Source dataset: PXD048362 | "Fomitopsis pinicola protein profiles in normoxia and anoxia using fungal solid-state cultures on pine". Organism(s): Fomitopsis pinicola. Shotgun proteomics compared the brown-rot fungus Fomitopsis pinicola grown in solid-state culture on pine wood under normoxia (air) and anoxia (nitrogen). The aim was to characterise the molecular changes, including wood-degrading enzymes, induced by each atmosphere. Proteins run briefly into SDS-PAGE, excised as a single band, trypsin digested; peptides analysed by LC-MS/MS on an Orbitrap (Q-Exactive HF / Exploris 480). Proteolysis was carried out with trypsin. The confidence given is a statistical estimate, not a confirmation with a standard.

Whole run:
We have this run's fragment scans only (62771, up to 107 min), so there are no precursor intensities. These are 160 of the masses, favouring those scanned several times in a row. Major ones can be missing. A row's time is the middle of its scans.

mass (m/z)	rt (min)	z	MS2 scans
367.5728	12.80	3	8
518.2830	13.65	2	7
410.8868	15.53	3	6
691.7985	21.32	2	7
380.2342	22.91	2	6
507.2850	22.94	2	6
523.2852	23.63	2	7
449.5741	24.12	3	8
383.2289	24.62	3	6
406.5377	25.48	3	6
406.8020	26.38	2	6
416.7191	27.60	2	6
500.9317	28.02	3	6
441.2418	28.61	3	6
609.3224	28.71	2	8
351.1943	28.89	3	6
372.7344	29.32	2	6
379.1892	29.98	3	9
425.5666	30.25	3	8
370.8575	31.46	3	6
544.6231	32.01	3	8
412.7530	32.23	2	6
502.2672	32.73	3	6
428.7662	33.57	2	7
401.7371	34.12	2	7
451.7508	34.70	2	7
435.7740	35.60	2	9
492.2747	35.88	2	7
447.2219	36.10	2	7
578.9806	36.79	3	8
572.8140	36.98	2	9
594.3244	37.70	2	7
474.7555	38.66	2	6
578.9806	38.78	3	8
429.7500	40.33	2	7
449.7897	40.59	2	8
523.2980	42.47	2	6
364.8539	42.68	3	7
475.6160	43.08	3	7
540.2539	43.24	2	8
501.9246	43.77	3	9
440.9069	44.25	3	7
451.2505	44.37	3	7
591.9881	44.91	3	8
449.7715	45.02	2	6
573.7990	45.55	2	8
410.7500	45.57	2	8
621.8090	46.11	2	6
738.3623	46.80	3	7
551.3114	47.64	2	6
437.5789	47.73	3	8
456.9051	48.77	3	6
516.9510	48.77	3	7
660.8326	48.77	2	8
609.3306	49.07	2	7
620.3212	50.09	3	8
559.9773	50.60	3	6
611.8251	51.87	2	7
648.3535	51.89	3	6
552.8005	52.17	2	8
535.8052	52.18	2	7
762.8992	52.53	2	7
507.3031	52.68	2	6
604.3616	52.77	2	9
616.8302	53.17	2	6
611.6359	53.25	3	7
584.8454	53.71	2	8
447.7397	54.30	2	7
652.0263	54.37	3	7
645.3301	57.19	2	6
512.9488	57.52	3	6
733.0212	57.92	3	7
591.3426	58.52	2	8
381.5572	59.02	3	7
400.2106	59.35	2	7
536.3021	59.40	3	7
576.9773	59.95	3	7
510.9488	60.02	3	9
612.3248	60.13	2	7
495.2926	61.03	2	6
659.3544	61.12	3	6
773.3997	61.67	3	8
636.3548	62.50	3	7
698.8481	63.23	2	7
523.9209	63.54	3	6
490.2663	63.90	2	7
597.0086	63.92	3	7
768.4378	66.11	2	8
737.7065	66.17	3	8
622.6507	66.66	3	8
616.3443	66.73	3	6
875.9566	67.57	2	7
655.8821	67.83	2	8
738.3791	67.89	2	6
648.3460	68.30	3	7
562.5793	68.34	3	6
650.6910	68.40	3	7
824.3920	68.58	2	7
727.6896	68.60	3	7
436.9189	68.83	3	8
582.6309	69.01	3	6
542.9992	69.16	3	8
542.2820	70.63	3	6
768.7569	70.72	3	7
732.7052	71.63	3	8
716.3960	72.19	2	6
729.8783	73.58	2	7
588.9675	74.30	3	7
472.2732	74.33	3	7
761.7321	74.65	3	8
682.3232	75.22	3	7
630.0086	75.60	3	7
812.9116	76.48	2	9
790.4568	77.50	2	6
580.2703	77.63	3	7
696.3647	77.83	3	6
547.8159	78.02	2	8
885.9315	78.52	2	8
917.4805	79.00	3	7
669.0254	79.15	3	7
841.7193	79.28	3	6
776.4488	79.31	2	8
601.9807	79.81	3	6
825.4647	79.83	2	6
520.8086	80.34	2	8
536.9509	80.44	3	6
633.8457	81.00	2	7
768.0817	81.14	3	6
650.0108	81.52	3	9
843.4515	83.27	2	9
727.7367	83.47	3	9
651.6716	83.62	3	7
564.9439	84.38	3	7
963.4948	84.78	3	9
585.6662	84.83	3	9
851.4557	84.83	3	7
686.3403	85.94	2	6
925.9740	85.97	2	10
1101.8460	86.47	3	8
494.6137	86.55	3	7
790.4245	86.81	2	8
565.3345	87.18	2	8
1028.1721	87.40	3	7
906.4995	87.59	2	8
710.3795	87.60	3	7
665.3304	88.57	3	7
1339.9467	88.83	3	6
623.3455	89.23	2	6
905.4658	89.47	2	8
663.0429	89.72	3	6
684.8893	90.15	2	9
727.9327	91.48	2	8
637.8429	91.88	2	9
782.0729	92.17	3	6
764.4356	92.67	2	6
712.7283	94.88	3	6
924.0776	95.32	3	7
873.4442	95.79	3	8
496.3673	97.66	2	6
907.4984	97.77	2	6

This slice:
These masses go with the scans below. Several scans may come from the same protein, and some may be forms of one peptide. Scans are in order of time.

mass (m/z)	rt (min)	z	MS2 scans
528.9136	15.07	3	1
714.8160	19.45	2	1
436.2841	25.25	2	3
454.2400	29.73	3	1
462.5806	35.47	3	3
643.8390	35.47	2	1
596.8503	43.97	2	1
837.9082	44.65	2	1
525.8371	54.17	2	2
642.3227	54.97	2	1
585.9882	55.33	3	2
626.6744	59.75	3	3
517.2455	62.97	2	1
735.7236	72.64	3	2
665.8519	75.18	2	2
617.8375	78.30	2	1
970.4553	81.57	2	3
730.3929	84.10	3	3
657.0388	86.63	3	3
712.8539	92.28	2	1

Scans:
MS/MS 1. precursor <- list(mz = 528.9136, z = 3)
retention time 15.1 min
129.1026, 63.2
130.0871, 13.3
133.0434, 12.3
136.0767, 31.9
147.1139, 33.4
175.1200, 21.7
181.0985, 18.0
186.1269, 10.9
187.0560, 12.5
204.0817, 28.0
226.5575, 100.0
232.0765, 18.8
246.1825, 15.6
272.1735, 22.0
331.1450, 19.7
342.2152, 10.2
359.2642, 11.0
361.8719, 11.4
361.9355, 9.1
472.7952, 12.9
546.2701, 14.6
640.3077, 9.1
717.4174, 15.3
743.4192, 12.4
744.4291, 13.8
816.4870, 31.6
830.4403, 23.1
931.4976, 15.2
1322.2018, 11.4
Best candidate: C(cam)AVYC(cam)TSGPQSAKR
Confidence: 99%
Alternatives: none in contention
Source protein: HpcH/HpaI aldolase/citrate lyase domain-containing protein (FOMPIDRAFT_1165948, S8E3M1, Fomitopsis schrenkii)
Peaks accounted for:
mz,ion
175.1200,y1
743.4192,y7
931.4976,y9
546.2701,y10++
232.0765,b2
331.1450,b3
133.0434,a1
204.0817,a2
136.0767,imm(Y)

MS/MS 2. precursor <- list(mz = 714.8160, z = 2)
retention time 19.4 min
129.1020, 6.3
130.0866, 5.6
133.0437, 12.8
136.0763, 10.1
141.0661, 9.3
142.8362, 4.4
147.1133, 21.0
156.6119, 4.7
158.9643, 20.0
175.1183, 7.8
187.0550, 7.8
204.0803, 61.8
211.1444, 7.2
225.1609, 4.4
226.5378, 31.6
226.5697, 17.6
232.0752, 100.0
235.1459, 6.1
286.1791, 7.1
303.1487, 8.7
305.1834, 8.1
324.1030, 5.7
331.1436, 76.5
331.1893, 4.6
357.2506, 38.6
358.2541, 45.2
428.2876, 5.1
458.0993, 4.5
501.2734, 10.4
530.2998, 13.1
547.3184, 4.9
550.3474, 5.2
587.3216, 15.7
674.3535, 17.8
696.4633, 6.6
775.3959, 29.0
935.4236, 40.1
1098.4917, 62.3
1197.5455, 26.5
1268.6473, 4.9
Relative to scan 1, this peptide measures about 156.10 Da lighter. Recurring here: scan 1's b2 and b3. Moved by the same mass: that scan's y7 to 587.3216 (y6 here), y9 to 775.3959 (y8 here).
Best candidate: C(cam)AVYC(cam)TSGPQSAK
Confidence: 99%
Alternatives: none in contention
Source protein: HpcH/HpaI aldolase/citrate lyase domain-containing protein (FOMPIDRAFT_1165948, S8E3M1, Fomitopsis schrenkii)
Peaks accounted for:
mz,ion
147.1133,y1
305.1834,y3
530.2998,y5
587.3216,y6
674.3535,y7
775.3959,y8
935.4236,y9
1098.4917,y10
1197.5455,y11
232.0752,b2
331.1436,b3
129.1020,y1-H2O
130.0866,y1-NH3
133.0437,a1
204.0803,a2
303.1487,a3
324.1030,int. YC(cam)
136.0763,imm(Y)

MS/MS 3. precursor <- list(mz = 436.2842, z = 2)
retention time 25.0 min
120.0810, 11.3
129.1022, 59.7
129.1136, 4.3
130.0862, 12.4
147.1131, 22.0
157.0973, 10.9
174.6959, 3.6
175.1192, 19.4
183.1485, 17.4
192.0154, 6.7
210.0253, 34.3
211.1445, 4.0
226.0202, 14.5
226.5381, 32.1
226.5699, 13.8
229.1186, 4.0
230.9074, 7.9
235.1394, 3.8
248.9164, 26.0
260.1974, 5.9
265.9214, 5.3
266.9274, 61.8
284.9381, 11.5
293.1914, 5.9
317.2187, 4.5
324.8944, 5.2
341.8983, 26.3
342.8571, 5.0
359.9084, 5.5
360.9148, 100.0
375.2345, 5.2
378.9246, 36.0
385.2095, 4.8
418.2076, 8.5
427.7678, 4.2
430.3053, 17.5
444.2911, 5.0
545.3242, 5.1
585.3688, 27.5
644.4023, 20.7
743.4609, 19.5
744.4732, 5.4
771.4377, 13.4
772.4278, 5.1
Best candidate: KVVDIGLK
Confidence: 98%
Alternatives: none in contention
Source protein: Uncharacterized protein (FOMPIDRAFT_1027415, S8G4S6, Fomitopsis schrenkii)
Peaks accounted for:
mz,ion
147.1131,y1
260.1974,y2
317.2187,y3
430.3053,y4
545.3242,y5
644.4023,y6
743.4609,y7
129.1022,y1-H2O
130.0862,y1-NH3
211.1445,b2-NH3
427.7678,prec-NH3++

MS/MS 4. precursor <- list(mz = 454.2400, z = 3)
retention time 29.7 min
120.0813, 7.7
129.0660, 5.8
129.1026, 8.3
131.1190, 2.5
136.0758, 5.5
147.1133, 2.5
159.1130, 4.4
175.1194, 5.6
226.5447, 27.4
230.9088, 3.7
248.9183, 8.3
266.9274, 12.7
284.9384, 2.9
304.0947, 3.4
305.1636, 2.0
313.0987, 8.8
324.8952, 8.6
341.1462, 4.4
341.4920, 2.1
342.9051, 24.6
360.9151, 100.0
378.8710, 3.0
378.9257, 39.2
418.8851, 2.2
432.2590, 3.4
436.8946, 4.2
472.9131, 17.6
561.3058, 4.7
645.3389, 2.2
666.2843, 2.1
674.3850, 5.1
Best candidate: AGETAEKLESLGR
Confidence: 90%
Alternatives: none in contention
Source protein: Uncharacterized protein (FOMPIDRAFT_1027415, S8G4S6, Fomitopsis schrenkii)
Peaks accounted for:
mz,ion
175.1194,y1
432.2590,y4
561.3058,y5
674.3850,y6
645.3389,y12++
129.0660,b2
341.1462,b4-H2O

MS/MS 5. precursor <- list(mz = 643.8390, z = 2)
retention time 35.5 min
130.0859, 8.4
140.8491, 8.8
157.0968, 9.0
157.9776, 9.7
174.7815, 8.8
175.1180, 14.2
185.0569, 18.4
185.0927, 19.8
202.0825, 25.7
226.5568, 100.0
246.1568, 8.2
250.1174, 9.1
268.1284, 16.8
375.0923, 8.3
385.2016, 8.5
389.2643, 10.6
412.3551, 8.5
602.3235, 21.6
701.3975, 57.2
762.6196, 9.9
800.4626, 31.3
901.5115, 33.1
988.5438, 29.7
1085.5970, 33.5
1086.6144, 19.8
Best candidate: SNPSTVVNIEAR
Confidence: 99%
Alternatives: none in contention
Source protein: Uncharacterized protein (FOMPIDRAFT_1027415, S8G4S6, Fomitopsis schrenkii)
Peaks accounted for:
mz,ion
175.1180,y1
246.1568,y2
602.3235,y5
701.3975,y6
800.4626,y7
901.5115,y8
988.5438,y9
1085.5970,y10
202.0825,b2
185.0569,b2-NH3
157.0968,int. PS-CO
185.0927,int. PS

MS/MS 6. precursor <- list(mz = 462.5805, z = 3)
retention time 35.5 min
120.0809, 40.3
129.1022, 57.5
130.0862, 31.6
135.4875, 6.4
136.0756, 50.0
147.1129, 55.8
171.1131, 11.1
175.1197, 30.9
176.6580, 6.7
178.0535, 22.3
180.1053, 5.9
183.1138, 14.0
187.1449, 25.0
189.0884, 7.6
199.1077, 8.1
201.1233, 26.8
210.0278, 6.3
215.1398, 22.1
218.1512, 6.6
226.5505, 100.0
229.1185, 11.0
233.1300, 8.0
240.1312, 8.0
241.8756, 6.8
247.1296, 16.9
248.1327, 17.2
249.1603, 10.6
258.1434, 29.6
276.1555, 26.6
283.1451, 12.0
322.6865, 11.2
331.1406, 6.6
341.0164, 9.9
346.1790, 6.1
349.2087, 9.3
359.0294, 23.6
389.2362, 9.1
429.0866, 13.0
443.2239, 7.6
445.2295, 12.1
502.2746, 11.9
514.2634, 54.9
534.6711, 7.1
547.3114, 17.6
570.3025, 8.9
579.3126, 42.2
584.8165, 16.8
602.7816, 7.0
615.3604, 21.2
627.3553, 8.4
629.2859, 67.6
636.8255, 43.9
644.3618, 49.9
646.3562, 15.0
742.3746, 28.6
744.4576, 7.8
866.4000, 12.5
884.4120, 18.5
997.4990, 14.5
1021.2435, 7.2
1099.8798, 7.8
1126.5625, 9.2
Best candidate: LDLREDPGTIEK
Confidence: 99%
Alternatives: none in contention
Source protein: Small GTPase rac1p (FOMPIDRAFT_1022087, S8EI58, Fomitopsis schrenkii)
Peaks accounted for:
mz,ion
147.1129,y1
276.1555,y2
389.2362,y3
547.3114,y5
644.3618,y6
322.6865,y6++
579.3126,y10++
636.8255,y11++
229.1185,b2
742.3746,b6
997.4990,b9
129.1022,y1-H2O
130.0862,y1-NH3
258.1434,y2-H2O
570.3025,y10-H2O++
201.1233,a2
514.2634,int. DLRE

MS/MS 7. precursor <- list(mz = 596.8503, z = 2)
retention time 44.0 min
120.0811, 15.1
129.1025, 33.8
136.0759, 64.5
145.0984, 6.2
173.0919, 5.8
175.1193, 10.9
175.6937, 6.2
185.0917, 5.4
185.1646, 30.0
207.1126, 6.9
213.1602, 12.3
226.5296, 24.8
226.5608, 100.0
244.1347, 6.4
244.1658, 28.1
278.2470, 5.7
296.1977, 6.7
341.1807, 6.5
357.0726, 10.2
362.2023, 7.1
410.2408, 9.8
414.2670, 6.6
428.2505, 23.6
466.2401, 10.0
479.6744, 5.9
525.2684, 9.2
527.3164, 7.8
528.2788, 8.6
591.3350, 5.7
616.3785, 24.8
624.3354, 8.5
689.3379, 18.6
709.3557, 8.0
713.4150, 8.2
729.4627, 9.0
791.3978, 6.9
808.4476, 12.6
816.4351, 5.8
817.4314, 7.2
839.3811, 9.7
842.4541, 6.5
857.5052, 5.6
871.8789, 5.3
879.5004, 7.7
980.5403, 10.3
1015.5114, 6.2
Best candidate: IVTAAIVYTNK
Confidence: 99%
Alternatives: none in contention
Source protein: Acyltransferase (FOMPIDRAFT_146865, S8DL32, Fomitopsis schrenkii)
Peaks accounted for:
mz,ion
362.2023,y3
525.2684,y4
624.3354,y5
808.4476,y7
879.5004,y8
980.5403,y9
213.1602,b2
129.1025,y1-H2O
296.1977,b3-H2O
185.1646,a2
136.0759,imm(Y)

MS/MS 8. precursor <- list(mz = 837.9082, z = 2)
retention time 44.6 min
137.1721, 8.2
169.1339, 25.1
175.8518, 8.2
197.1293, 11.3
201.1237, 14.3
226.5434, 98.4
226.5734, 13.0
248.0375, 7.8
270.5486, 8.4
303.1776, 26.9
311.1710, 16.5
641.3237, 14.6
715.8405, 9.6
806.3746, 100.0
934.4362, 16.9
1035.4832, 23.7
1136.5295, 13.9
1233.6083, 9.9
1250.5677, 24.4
Best candidate: DLPVNTTQPGAYDQR
Confidence: 90%
Alternatives: none in contention
Source protein: Uncharacterized protein (FOMPIDRAFT_1027415, S8G4S6, Fomitopsis schrenkii)
Peaks accounted for:
mz,ion
303.1776,y2
806.3746,y7
934.4362,y8
1035.4832,y9
1136.5295,y10
1250.5677,y11
201.1237,a2
169.1339,int. PV-CO
197.1293,int. PV
311.1710,int. PVN
641.3237,int. PVNTTQ

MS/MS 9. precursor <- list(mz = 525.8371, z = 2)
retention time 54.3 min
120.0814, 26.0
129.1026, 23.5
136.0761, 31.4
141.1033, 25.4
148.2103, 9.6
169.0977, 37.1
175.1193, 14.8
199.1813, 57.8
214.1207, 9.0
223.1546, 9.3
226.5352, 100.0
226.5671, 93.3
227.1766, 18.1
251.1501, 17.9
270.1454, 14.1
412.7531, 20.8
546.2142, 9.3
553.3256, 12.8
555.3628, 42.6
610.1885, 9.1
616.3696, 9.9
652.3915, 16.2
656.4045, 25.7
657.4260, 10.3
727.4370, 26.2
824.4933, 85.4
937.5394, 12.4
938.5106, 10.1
Best candidate: LLPATPLVAR
Confidence: 95%
Alternatives: none in contention
Source protein: Uncharacterized protein (FOMPIDRAFT_1027415, S8G4S6, Fomitopsis schrenkii)
Peaks accounted for:
mz,ion
175.1193,y1
555.3628,y5
656.4045,y6
727.4370,y7
824.4933,y8
412.7531,y8++
227.1766,b2
199.1813,a2
270.1454,int. PAT

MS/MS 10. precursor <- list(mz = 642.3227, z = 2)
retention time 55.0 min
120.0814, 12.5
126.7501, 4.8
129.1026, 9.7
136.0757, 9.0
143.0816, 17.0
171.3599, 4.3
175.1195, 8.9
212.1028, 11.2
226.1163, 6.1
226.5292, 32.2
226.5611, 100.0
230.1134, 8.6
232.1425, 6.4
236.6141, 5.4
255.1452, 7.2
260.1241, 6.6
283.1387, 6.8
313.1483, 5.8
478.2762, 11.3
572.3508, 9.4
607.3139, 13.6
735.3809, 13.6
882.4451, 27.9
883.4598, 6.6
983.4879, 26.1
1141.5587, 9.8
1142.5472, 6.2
Best candidate: AASATFQEFVGR
Confidence: 99%
Alternatives: none in contention
Source protein: Uncharacterized protein (FOMPIDRAFT_1027415, S8G4S6, Fomitopsis schrenkii)
Peaks accounted for:
mz,ion
175.1195,y1
232.1425,y2
478.2762,y4
607.3139,y5
735.3809,y6
882.4451,y7
983.4879,y8
1141.5587,y10
143.0816,b2
230.1134,b3
212.1028,b3-H2O
283.1387,b4-H2O
260.1241,int. SAT
120.0814,imm(F)

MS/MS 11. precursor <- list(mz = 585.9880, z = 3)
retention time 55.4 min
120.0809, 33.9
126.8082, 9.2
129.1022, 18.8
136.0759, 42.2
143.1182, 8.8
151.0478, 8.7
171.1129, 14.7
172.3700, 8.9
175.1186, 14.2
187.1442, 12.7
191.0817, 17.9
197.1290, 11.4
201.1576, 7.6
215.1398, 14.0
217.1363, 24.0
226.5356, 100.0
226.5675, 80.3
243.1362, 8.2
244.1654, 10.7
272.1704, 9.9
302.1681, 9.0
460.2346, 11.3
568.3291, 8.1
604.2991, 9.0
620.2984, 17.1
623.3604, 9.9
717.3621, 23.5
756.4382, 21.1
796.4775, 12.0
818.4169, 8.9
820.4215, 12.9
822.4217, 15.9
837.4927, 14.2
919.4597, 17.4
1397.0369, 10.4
Best candidate: AQRPAVLTPFADNLSR
Confidence: 90%
Alternatives: none in contention
Source protein: Uncharacterized protein (FOMPIDRAFT_1027415, S8G4S6, Fomitopsis schrenkii)
Peaks accounted for:
mz,ion
175.1186,y1
604.2991,y5
919.4597,y8
460.2346,y8++
623.3604,b6
837.4927,b8
120.0809,imm(F)

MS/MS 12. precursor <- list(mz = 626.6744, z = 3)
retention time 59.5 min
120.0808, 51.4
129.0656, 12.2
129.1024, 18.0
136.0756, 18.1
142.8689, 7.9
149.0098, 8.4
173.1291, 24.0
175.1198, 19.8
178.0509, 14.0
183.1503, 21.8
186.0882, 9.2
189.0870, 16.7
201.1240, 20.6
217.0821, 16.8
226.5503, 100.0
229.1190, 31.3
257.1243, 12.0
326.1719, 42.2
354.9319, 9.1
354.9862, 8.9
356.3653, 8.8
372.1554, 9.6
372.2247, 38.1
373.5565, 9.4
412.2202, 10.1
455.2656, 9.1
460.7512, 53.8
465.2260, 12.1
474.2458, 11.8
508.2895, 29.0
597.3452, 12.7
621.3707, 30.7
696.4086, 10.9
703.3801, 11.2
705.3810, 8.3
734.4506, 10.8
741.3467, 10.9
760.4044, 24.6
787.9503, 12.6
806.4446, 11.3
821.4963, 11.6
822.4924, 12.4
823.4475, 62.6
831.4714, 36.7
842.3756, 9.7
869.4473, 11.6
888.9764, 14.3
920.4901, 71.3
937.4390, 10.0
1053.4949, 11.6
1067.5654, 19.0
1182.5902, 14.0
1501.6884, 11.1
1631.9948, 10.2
Best candidate: TDSTQRPVTASLIAYVR
Confidence: 99%
Alternatives: none in contention
Source protein: Uncharacterized protein (FOMPIDRAFT_1027415, S8G4S6, Fomitopsis schrenkii)
Peaks accounted for:
mz,ion
175.1198,y1
508.2895,y4
621.3707,y5
734.4506,y6
821.4963,y7
787.9503,y14++
831.4714,y15++
888.9764,y16++
217.0821,b2
189.0870,a2
136.0756,imm(Y)
Probably co-isolated: LDAGQPLDFPPETAHIR/3 at m/z 626.32, with b2 229.1190, y5 597.3452, y7 823.4475, y8 920.4901, y9 1067.5654, y10 1182.5902

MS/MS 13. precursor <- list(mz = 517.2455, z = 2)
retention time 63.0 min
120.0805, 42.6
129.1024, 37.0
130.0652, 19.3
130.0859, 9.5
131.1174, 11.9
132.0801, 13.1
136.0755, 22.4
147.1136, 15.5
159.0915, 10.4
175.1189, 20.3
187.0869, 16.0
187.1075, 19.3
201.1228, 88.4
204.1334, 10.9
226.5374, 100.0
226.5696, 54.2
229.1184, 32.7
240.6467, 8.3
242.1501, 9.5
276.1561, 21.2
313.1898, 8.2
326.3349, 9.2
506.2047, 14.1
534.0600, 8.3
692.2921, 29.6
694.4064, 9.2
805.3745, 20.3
Best candidate: DLLWDDEK
Confidence: 99%
Alternatives: none in contention
Source protein: Acyltransferase (FOMPIDRAFT_146865, S8DL32, Fomitopsis schrenkii)
Peaks accounted for:
mz,ion
147.1136,y1
276.1561,y2
506.2047,y4
692.2921,y5
805.3745,y6
229.1184,b2
129.1024,y1-H2O
130.0859,y1-NH3
201.1228,a2
159.0915,imm(W)

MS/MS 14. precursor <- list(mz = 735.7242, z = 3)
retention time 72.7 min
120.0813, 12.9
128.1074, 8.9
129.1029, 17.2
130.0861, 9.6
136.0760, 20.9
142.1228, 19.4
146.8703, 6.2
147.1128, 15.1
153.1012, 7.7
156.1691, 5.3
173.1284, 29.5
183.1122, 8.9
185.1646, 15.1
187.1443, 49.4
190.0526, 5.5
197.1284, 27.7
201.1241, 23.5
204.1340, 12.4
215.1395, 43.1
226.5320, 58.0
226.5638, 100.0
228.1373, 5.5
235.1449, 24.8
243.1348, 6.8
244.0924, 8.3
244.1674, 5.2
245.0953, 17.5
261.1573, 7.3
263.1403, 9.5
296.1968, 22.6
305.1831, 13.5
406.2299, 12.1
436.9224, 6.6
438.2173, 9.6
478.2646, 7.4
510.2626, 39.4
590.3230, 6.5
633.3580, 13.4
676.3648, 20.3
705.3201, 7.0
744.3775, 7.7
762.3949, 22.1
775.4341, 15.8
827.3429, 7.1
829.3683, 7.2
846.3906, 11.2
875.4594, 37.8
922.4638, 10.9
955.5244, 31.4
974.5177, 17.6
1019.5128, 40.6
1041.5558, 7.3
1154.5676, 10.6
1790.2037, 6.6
Best candidate: YVLDAGAQGVLVPM(ox)VSTAAQAK
Confidence: 90%
Alternatives: none in contention
Source protein: HpcH/HpaI aldolase/citrate lyase domain-containing protein (FOMPIDRAFT_1165948, S8E3M1, Fomitopsis schrenkii)
Peaks accounted for:
mz,ion
147.1128,y1
676.3648,y7
775.4341,y8
922.4638,y9
1019.5128,y10
510.2626,y10++
263.1403,b2
129.1029,y1-H2O
130.0861,y1-NH3
201.1241,y2-NH3
955.5244,y10-CH4SO
478.2646,y10-CH4SO++
235.1449,a2
244.0924,int. DAG
136.0760,imm(Y)

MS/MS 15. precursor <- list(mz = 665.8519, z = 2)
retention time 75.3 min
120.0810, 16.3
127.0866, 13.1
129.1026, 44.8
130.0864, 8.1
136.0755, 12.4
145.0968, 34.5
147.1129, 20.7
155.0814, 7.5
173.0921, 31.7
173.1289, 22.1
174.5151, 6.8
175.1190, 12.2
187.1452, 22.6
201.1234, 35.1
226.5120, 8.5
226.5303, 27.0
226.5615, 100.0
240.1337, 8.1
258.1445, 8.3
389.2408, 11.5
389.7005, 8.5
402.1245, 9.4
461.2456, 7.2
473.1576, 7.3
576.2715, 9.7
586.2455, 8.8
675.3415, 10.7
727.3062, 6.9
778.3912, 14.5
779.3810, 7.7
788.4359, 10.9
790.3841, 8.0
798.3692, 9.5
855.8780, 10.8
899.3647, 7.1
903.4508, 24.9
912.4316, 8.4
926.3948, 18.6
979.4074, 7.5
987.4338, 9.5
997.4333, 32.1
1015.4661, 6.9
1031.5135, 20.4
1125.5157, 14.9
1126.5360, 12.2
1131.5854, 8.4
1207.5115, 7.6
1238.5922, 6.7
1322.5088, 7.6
Best candidate: SLVQDLVDQASR
Confidence: 99%
Alternatives: none in contention
Source protein: Uncharacterized protein (FOMPIDRAFT_1027415, S8G4S6, Fomitopsis schrenkii)
Peaks accounted for:
mz,ion
175.1190,y1
461.2456,y4
576.2715,y5
675.3415,y6
788.4359,y7
903.4508,y8
1031.5135,y9
201.1234,b2
173.1289,a2

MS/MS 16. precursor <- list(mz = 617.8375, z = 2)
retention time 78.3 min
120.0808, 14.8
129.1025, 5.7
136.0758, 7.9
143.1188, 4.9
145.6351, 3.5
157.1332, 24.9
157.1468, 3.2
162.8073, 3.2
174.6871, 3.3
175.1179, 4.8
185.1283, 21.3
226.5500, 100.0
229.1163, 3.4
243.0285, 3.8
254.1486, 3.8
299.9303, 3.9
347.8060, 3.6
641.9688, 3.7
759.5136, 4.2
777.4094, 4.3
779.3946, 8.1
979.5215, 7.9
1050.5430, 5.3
Best candidate: ALASLFDQLEK
Confidence: 90%
Alternatives: none in contention
Source protein: Acyltransferase (FOMPIDRAFT_146865, S8DL32, Fomitopsis schrenkii)
Peaks accounted for:
mz,ion
779.3946,y6
979.5215,y8
1050.5430,y9
185.1283,b2
129.1025,y1-H2O
157.1332,a2
120.0808,imm(F)

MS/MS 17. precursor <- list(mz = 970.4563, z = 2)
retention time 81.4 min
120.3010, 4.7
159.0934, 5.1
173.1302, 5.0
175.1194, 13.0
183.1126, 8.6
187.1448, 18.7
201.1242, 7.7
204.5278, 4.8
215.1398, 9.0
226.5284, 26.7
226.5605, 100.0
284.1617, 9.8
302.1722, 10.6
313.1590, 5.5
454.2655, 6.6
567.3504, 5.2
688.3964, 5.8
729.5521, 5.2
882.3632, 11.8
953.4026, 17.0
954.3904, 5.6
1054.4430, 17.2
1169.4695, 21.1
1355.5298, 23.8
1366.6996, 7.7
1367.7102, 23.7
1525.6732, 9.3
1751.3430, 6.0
Best candidate: TISLGLWDTAGQEDYDR
Confidence: 99%
Alternatives: none in contention
Source protein: Small GTPase rac1p (FOMPIDRAFT_1022087, S8EI58, Fomitopsis schrenkii)
Peaks accounted for:
mz,ion
175.1194,y1
882.3632,y7
953.4026,y8
1054.4430,y9
1169.4695,y10
1355.5298,y11
1525.6732,y13
215.1398,b2
302.1722,b3
284.1617,b3-H2O
454.2655,b5-H2O
567.3504,b6-H2O
187.1448,a2
173.1302,int. IS-CO
183.1126,int. IS-H2O
201.1242,int. IS
159.0934,imm(W)

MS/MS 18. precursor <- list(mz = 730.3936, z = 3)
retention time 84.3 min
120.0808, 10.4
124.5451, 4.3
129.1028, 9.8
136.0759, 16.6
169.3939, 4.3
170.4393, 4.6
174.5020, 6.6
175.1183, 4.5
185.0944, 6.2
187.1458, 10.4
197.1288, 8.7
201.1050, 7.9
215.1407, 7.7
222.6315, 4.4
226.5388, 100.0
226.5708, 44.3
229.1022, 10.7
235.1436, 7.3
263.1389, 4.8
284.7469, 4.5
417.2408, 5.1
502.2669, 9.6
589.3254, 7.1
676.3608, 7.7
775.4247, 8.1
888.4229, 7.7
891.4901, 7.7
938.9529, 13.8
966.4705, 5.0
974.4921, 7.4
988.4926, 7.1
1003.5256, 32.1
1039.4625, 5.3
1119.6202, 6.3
Against scan 14, this peptide measures about 15.99 Da lighter. Shared peaks include that scan's b2, y7 and y8. Moved by the same mass, divided by the ion's charge: scan 14's y10 to 1003.5256, y10++ to 502.2669.
Best candidate: YVLDAGAQGVLVPMVSTAAQAK
Confidence: 90%
Alternatives: none in contention
Source protein: HpcH/HpaI aldolase/citrate lyase domain-containing protein (FOMPIDRAFT_1165948, S8E3M1, Fomitopsis schrenkii)
Peaks accounted for:
mz,ion
417.2408,y4
589.3254,y6
676.3608,y7
775.4247,y8
1003.5256,y10
502.2669,y10++
263.1389,b2
974.4921,b10
129.1028,y1-H2O
235.1436,a2
136.0759,imm(Y)

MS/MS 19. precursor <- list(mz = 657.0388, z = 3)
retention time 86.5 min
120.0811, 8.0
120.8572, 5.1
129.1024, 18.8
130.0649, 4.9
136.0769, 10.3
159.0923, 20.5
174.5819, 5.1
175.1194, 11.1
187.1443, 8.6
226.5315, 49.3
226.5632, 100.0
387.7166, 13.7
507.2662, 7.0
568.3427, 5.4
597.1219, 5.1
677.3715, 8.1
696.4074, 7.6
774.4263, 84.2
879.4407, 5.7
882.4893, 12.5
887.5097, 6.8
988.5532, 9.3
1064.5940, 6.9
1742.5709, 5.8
Best candidate: ASKPALGAWVTLPGIFNAR
Confidence: 99%
Alternatives: none in contention
Source protein: HpcH/HpaI aldolase/citrate lyase domain-containing protein (FOMPIDRAFT_1165948, S8E3M1, Fomitopsis schrenkii)
Peaks accounted for:
mz,ion
175.1194,y1
507.2662,y4
677.3715,y6
774.4263,y7
387.7166,y7++
887.5097,y8
988.5532,y9
568.3427,b6
696.4074,b8
882.4893,b9
1064.5940,b11-H2O
120.0811,imm(F)
159.0923,imm(W)

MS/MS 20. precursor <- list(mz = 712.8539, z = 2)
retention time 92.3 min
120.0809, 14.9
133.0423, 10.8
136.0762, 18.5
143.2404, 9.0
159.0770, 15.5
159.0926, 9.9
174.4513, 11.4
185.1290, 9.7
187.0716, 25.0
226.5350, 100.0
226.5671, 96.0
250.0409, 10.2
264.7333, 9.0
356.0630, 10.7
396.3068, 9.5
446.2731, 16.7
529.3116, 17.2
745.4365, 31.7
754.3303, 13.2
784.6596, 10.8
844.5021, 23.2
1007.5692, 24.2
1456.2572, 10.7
Best candidate: DAAC(cam)YVLWSLAR
Confidence: 90%
Alternatives: none in contention
Source protein: Uncharacterized protein (FOMPIDRAFT_1027415, S8G4S6, Fomitopsis schrenkii)
Peaks accounted for:
mz,ion
446.2731,y4
745.4365,y6
844.5021,y7
1007.5692,y8
187.0716,b2
159.0770,a2
133.0423,imm(C(cam))
136.0762,imm(Y)
159.0926,imm(W)

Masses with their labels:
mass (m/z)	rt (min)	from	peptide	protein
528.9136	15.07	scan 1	C(cam)AVYC(cam)TSGPQSAKR	HpcH/HpaI aldolase/citrate lyase domain-containing protein (S8E3M1)
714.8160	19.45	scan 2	C(cam)AVYC(cam)TSGPQSAK	HpcH/HpaI aldolase/citrate lyase domain-containing protein (S8E3M1)
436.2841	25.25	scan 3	KVVDIGLK	Uncharacterized protein (S8G4S6)
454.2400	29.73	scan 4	AGETAEKLESLGR	Uncharacterized protein (S8G4S6)
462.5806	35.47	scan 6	LDLREDPGTIEK	Small GTPase rac1p (S8EI58)
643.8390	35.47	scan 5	SNPSTVVNIEAR	Uncharacterized protein (S8G4S6)
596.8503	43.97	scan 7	IVTAAIVYTNK	Acyltransferase (S8DL32)
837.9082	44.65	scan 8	DLPVNTTQPGAYDQR	Uncharacterized protein (S8G4S6)
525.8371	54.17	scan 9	LLPATPLVAR	Uncharacterized protein (S8G4S6)
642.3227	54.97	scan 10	AASATFQEFVGR	Uncharacterized protein (S8G4S6)
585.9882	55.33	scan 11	AQRPAVLTPFADNLSR	Uncharacterized protein (S8G4S6)
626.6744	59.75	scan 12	TDSTQRPVTASLIAYVR	Uncharacterized protein (S8G4S6)
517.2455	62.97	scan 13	DLLWDDEK	Acyltransferase (S8DL32)
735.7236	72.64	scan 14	YVLDAGAQGVLVPM(ox)VSTAAQAK	HpcH/HpaI aldolase/citrate lyase domain-containing protein (S8E3M1)
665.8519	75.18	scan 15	SLVQDLVDQASR	Uncharacterized protein (S8G4S6)
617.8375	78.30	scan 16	ALASLFDQLEK	Acyltransferase (S8DL32)
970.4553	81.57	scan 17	TISLGLWDTAGQEDYDR	Small GTPase rac1p (S8EI58)
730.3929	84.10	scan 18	YVLDAGAQGVLVPMVSTAAQAK	HpcH/HpaI aldolase/citrate lyase domain-containing protein (S8E3M1)
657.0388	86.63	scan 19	ASKPALGAWVTLPGIFNAR	HpcH/HpaI aldolase/citrate lyase domain-containing protein (S8E3M1)
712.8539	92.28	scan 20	DAAC(cam)YVLWSLAR	Uncharacterized protein (S8G4S6)

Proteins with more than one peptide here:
- Scans 1, 2, 14, 18 and 19: 4 peptides of HpcH/HpaI aldolase/citrate lyase domain-containing protein (FOMPIDRAFT_1165948, S8E3M1, Fomitopsis schrenkii). These scans cover residues 12-30, 95-116 and 225-238 of its 278 residues.
- Scans 3, 4, 5, 8, 9, 10, 11, 12, 15 and 20: 10 peptides of Uncharacterized protein (FOMPIDRAFT_1027415, S8G4S6, Fomitopsis schrenkii). These scans cover residues 180-192, 302-311, 458-485, 502-513, 688-695, 770-781 and 967-1010 of its 1157 residues.
- Scans 6 and 17: 2 peptides of Small GTPase rac1p (FOMPIDRAFT_1022087, S8EI58, Fomitopsis schrenkii). These scans cover residues 50-66 and 117-128 of its 196 residues.
- Scans 7, 13 and 16: 3 peptides of Acyltransferase (FOMPIDRAFT_146865, S8DL32, Fomitopsis schrenkii). These scans cover residues 164-174, 242-249 and 526-536 of its 640 residues.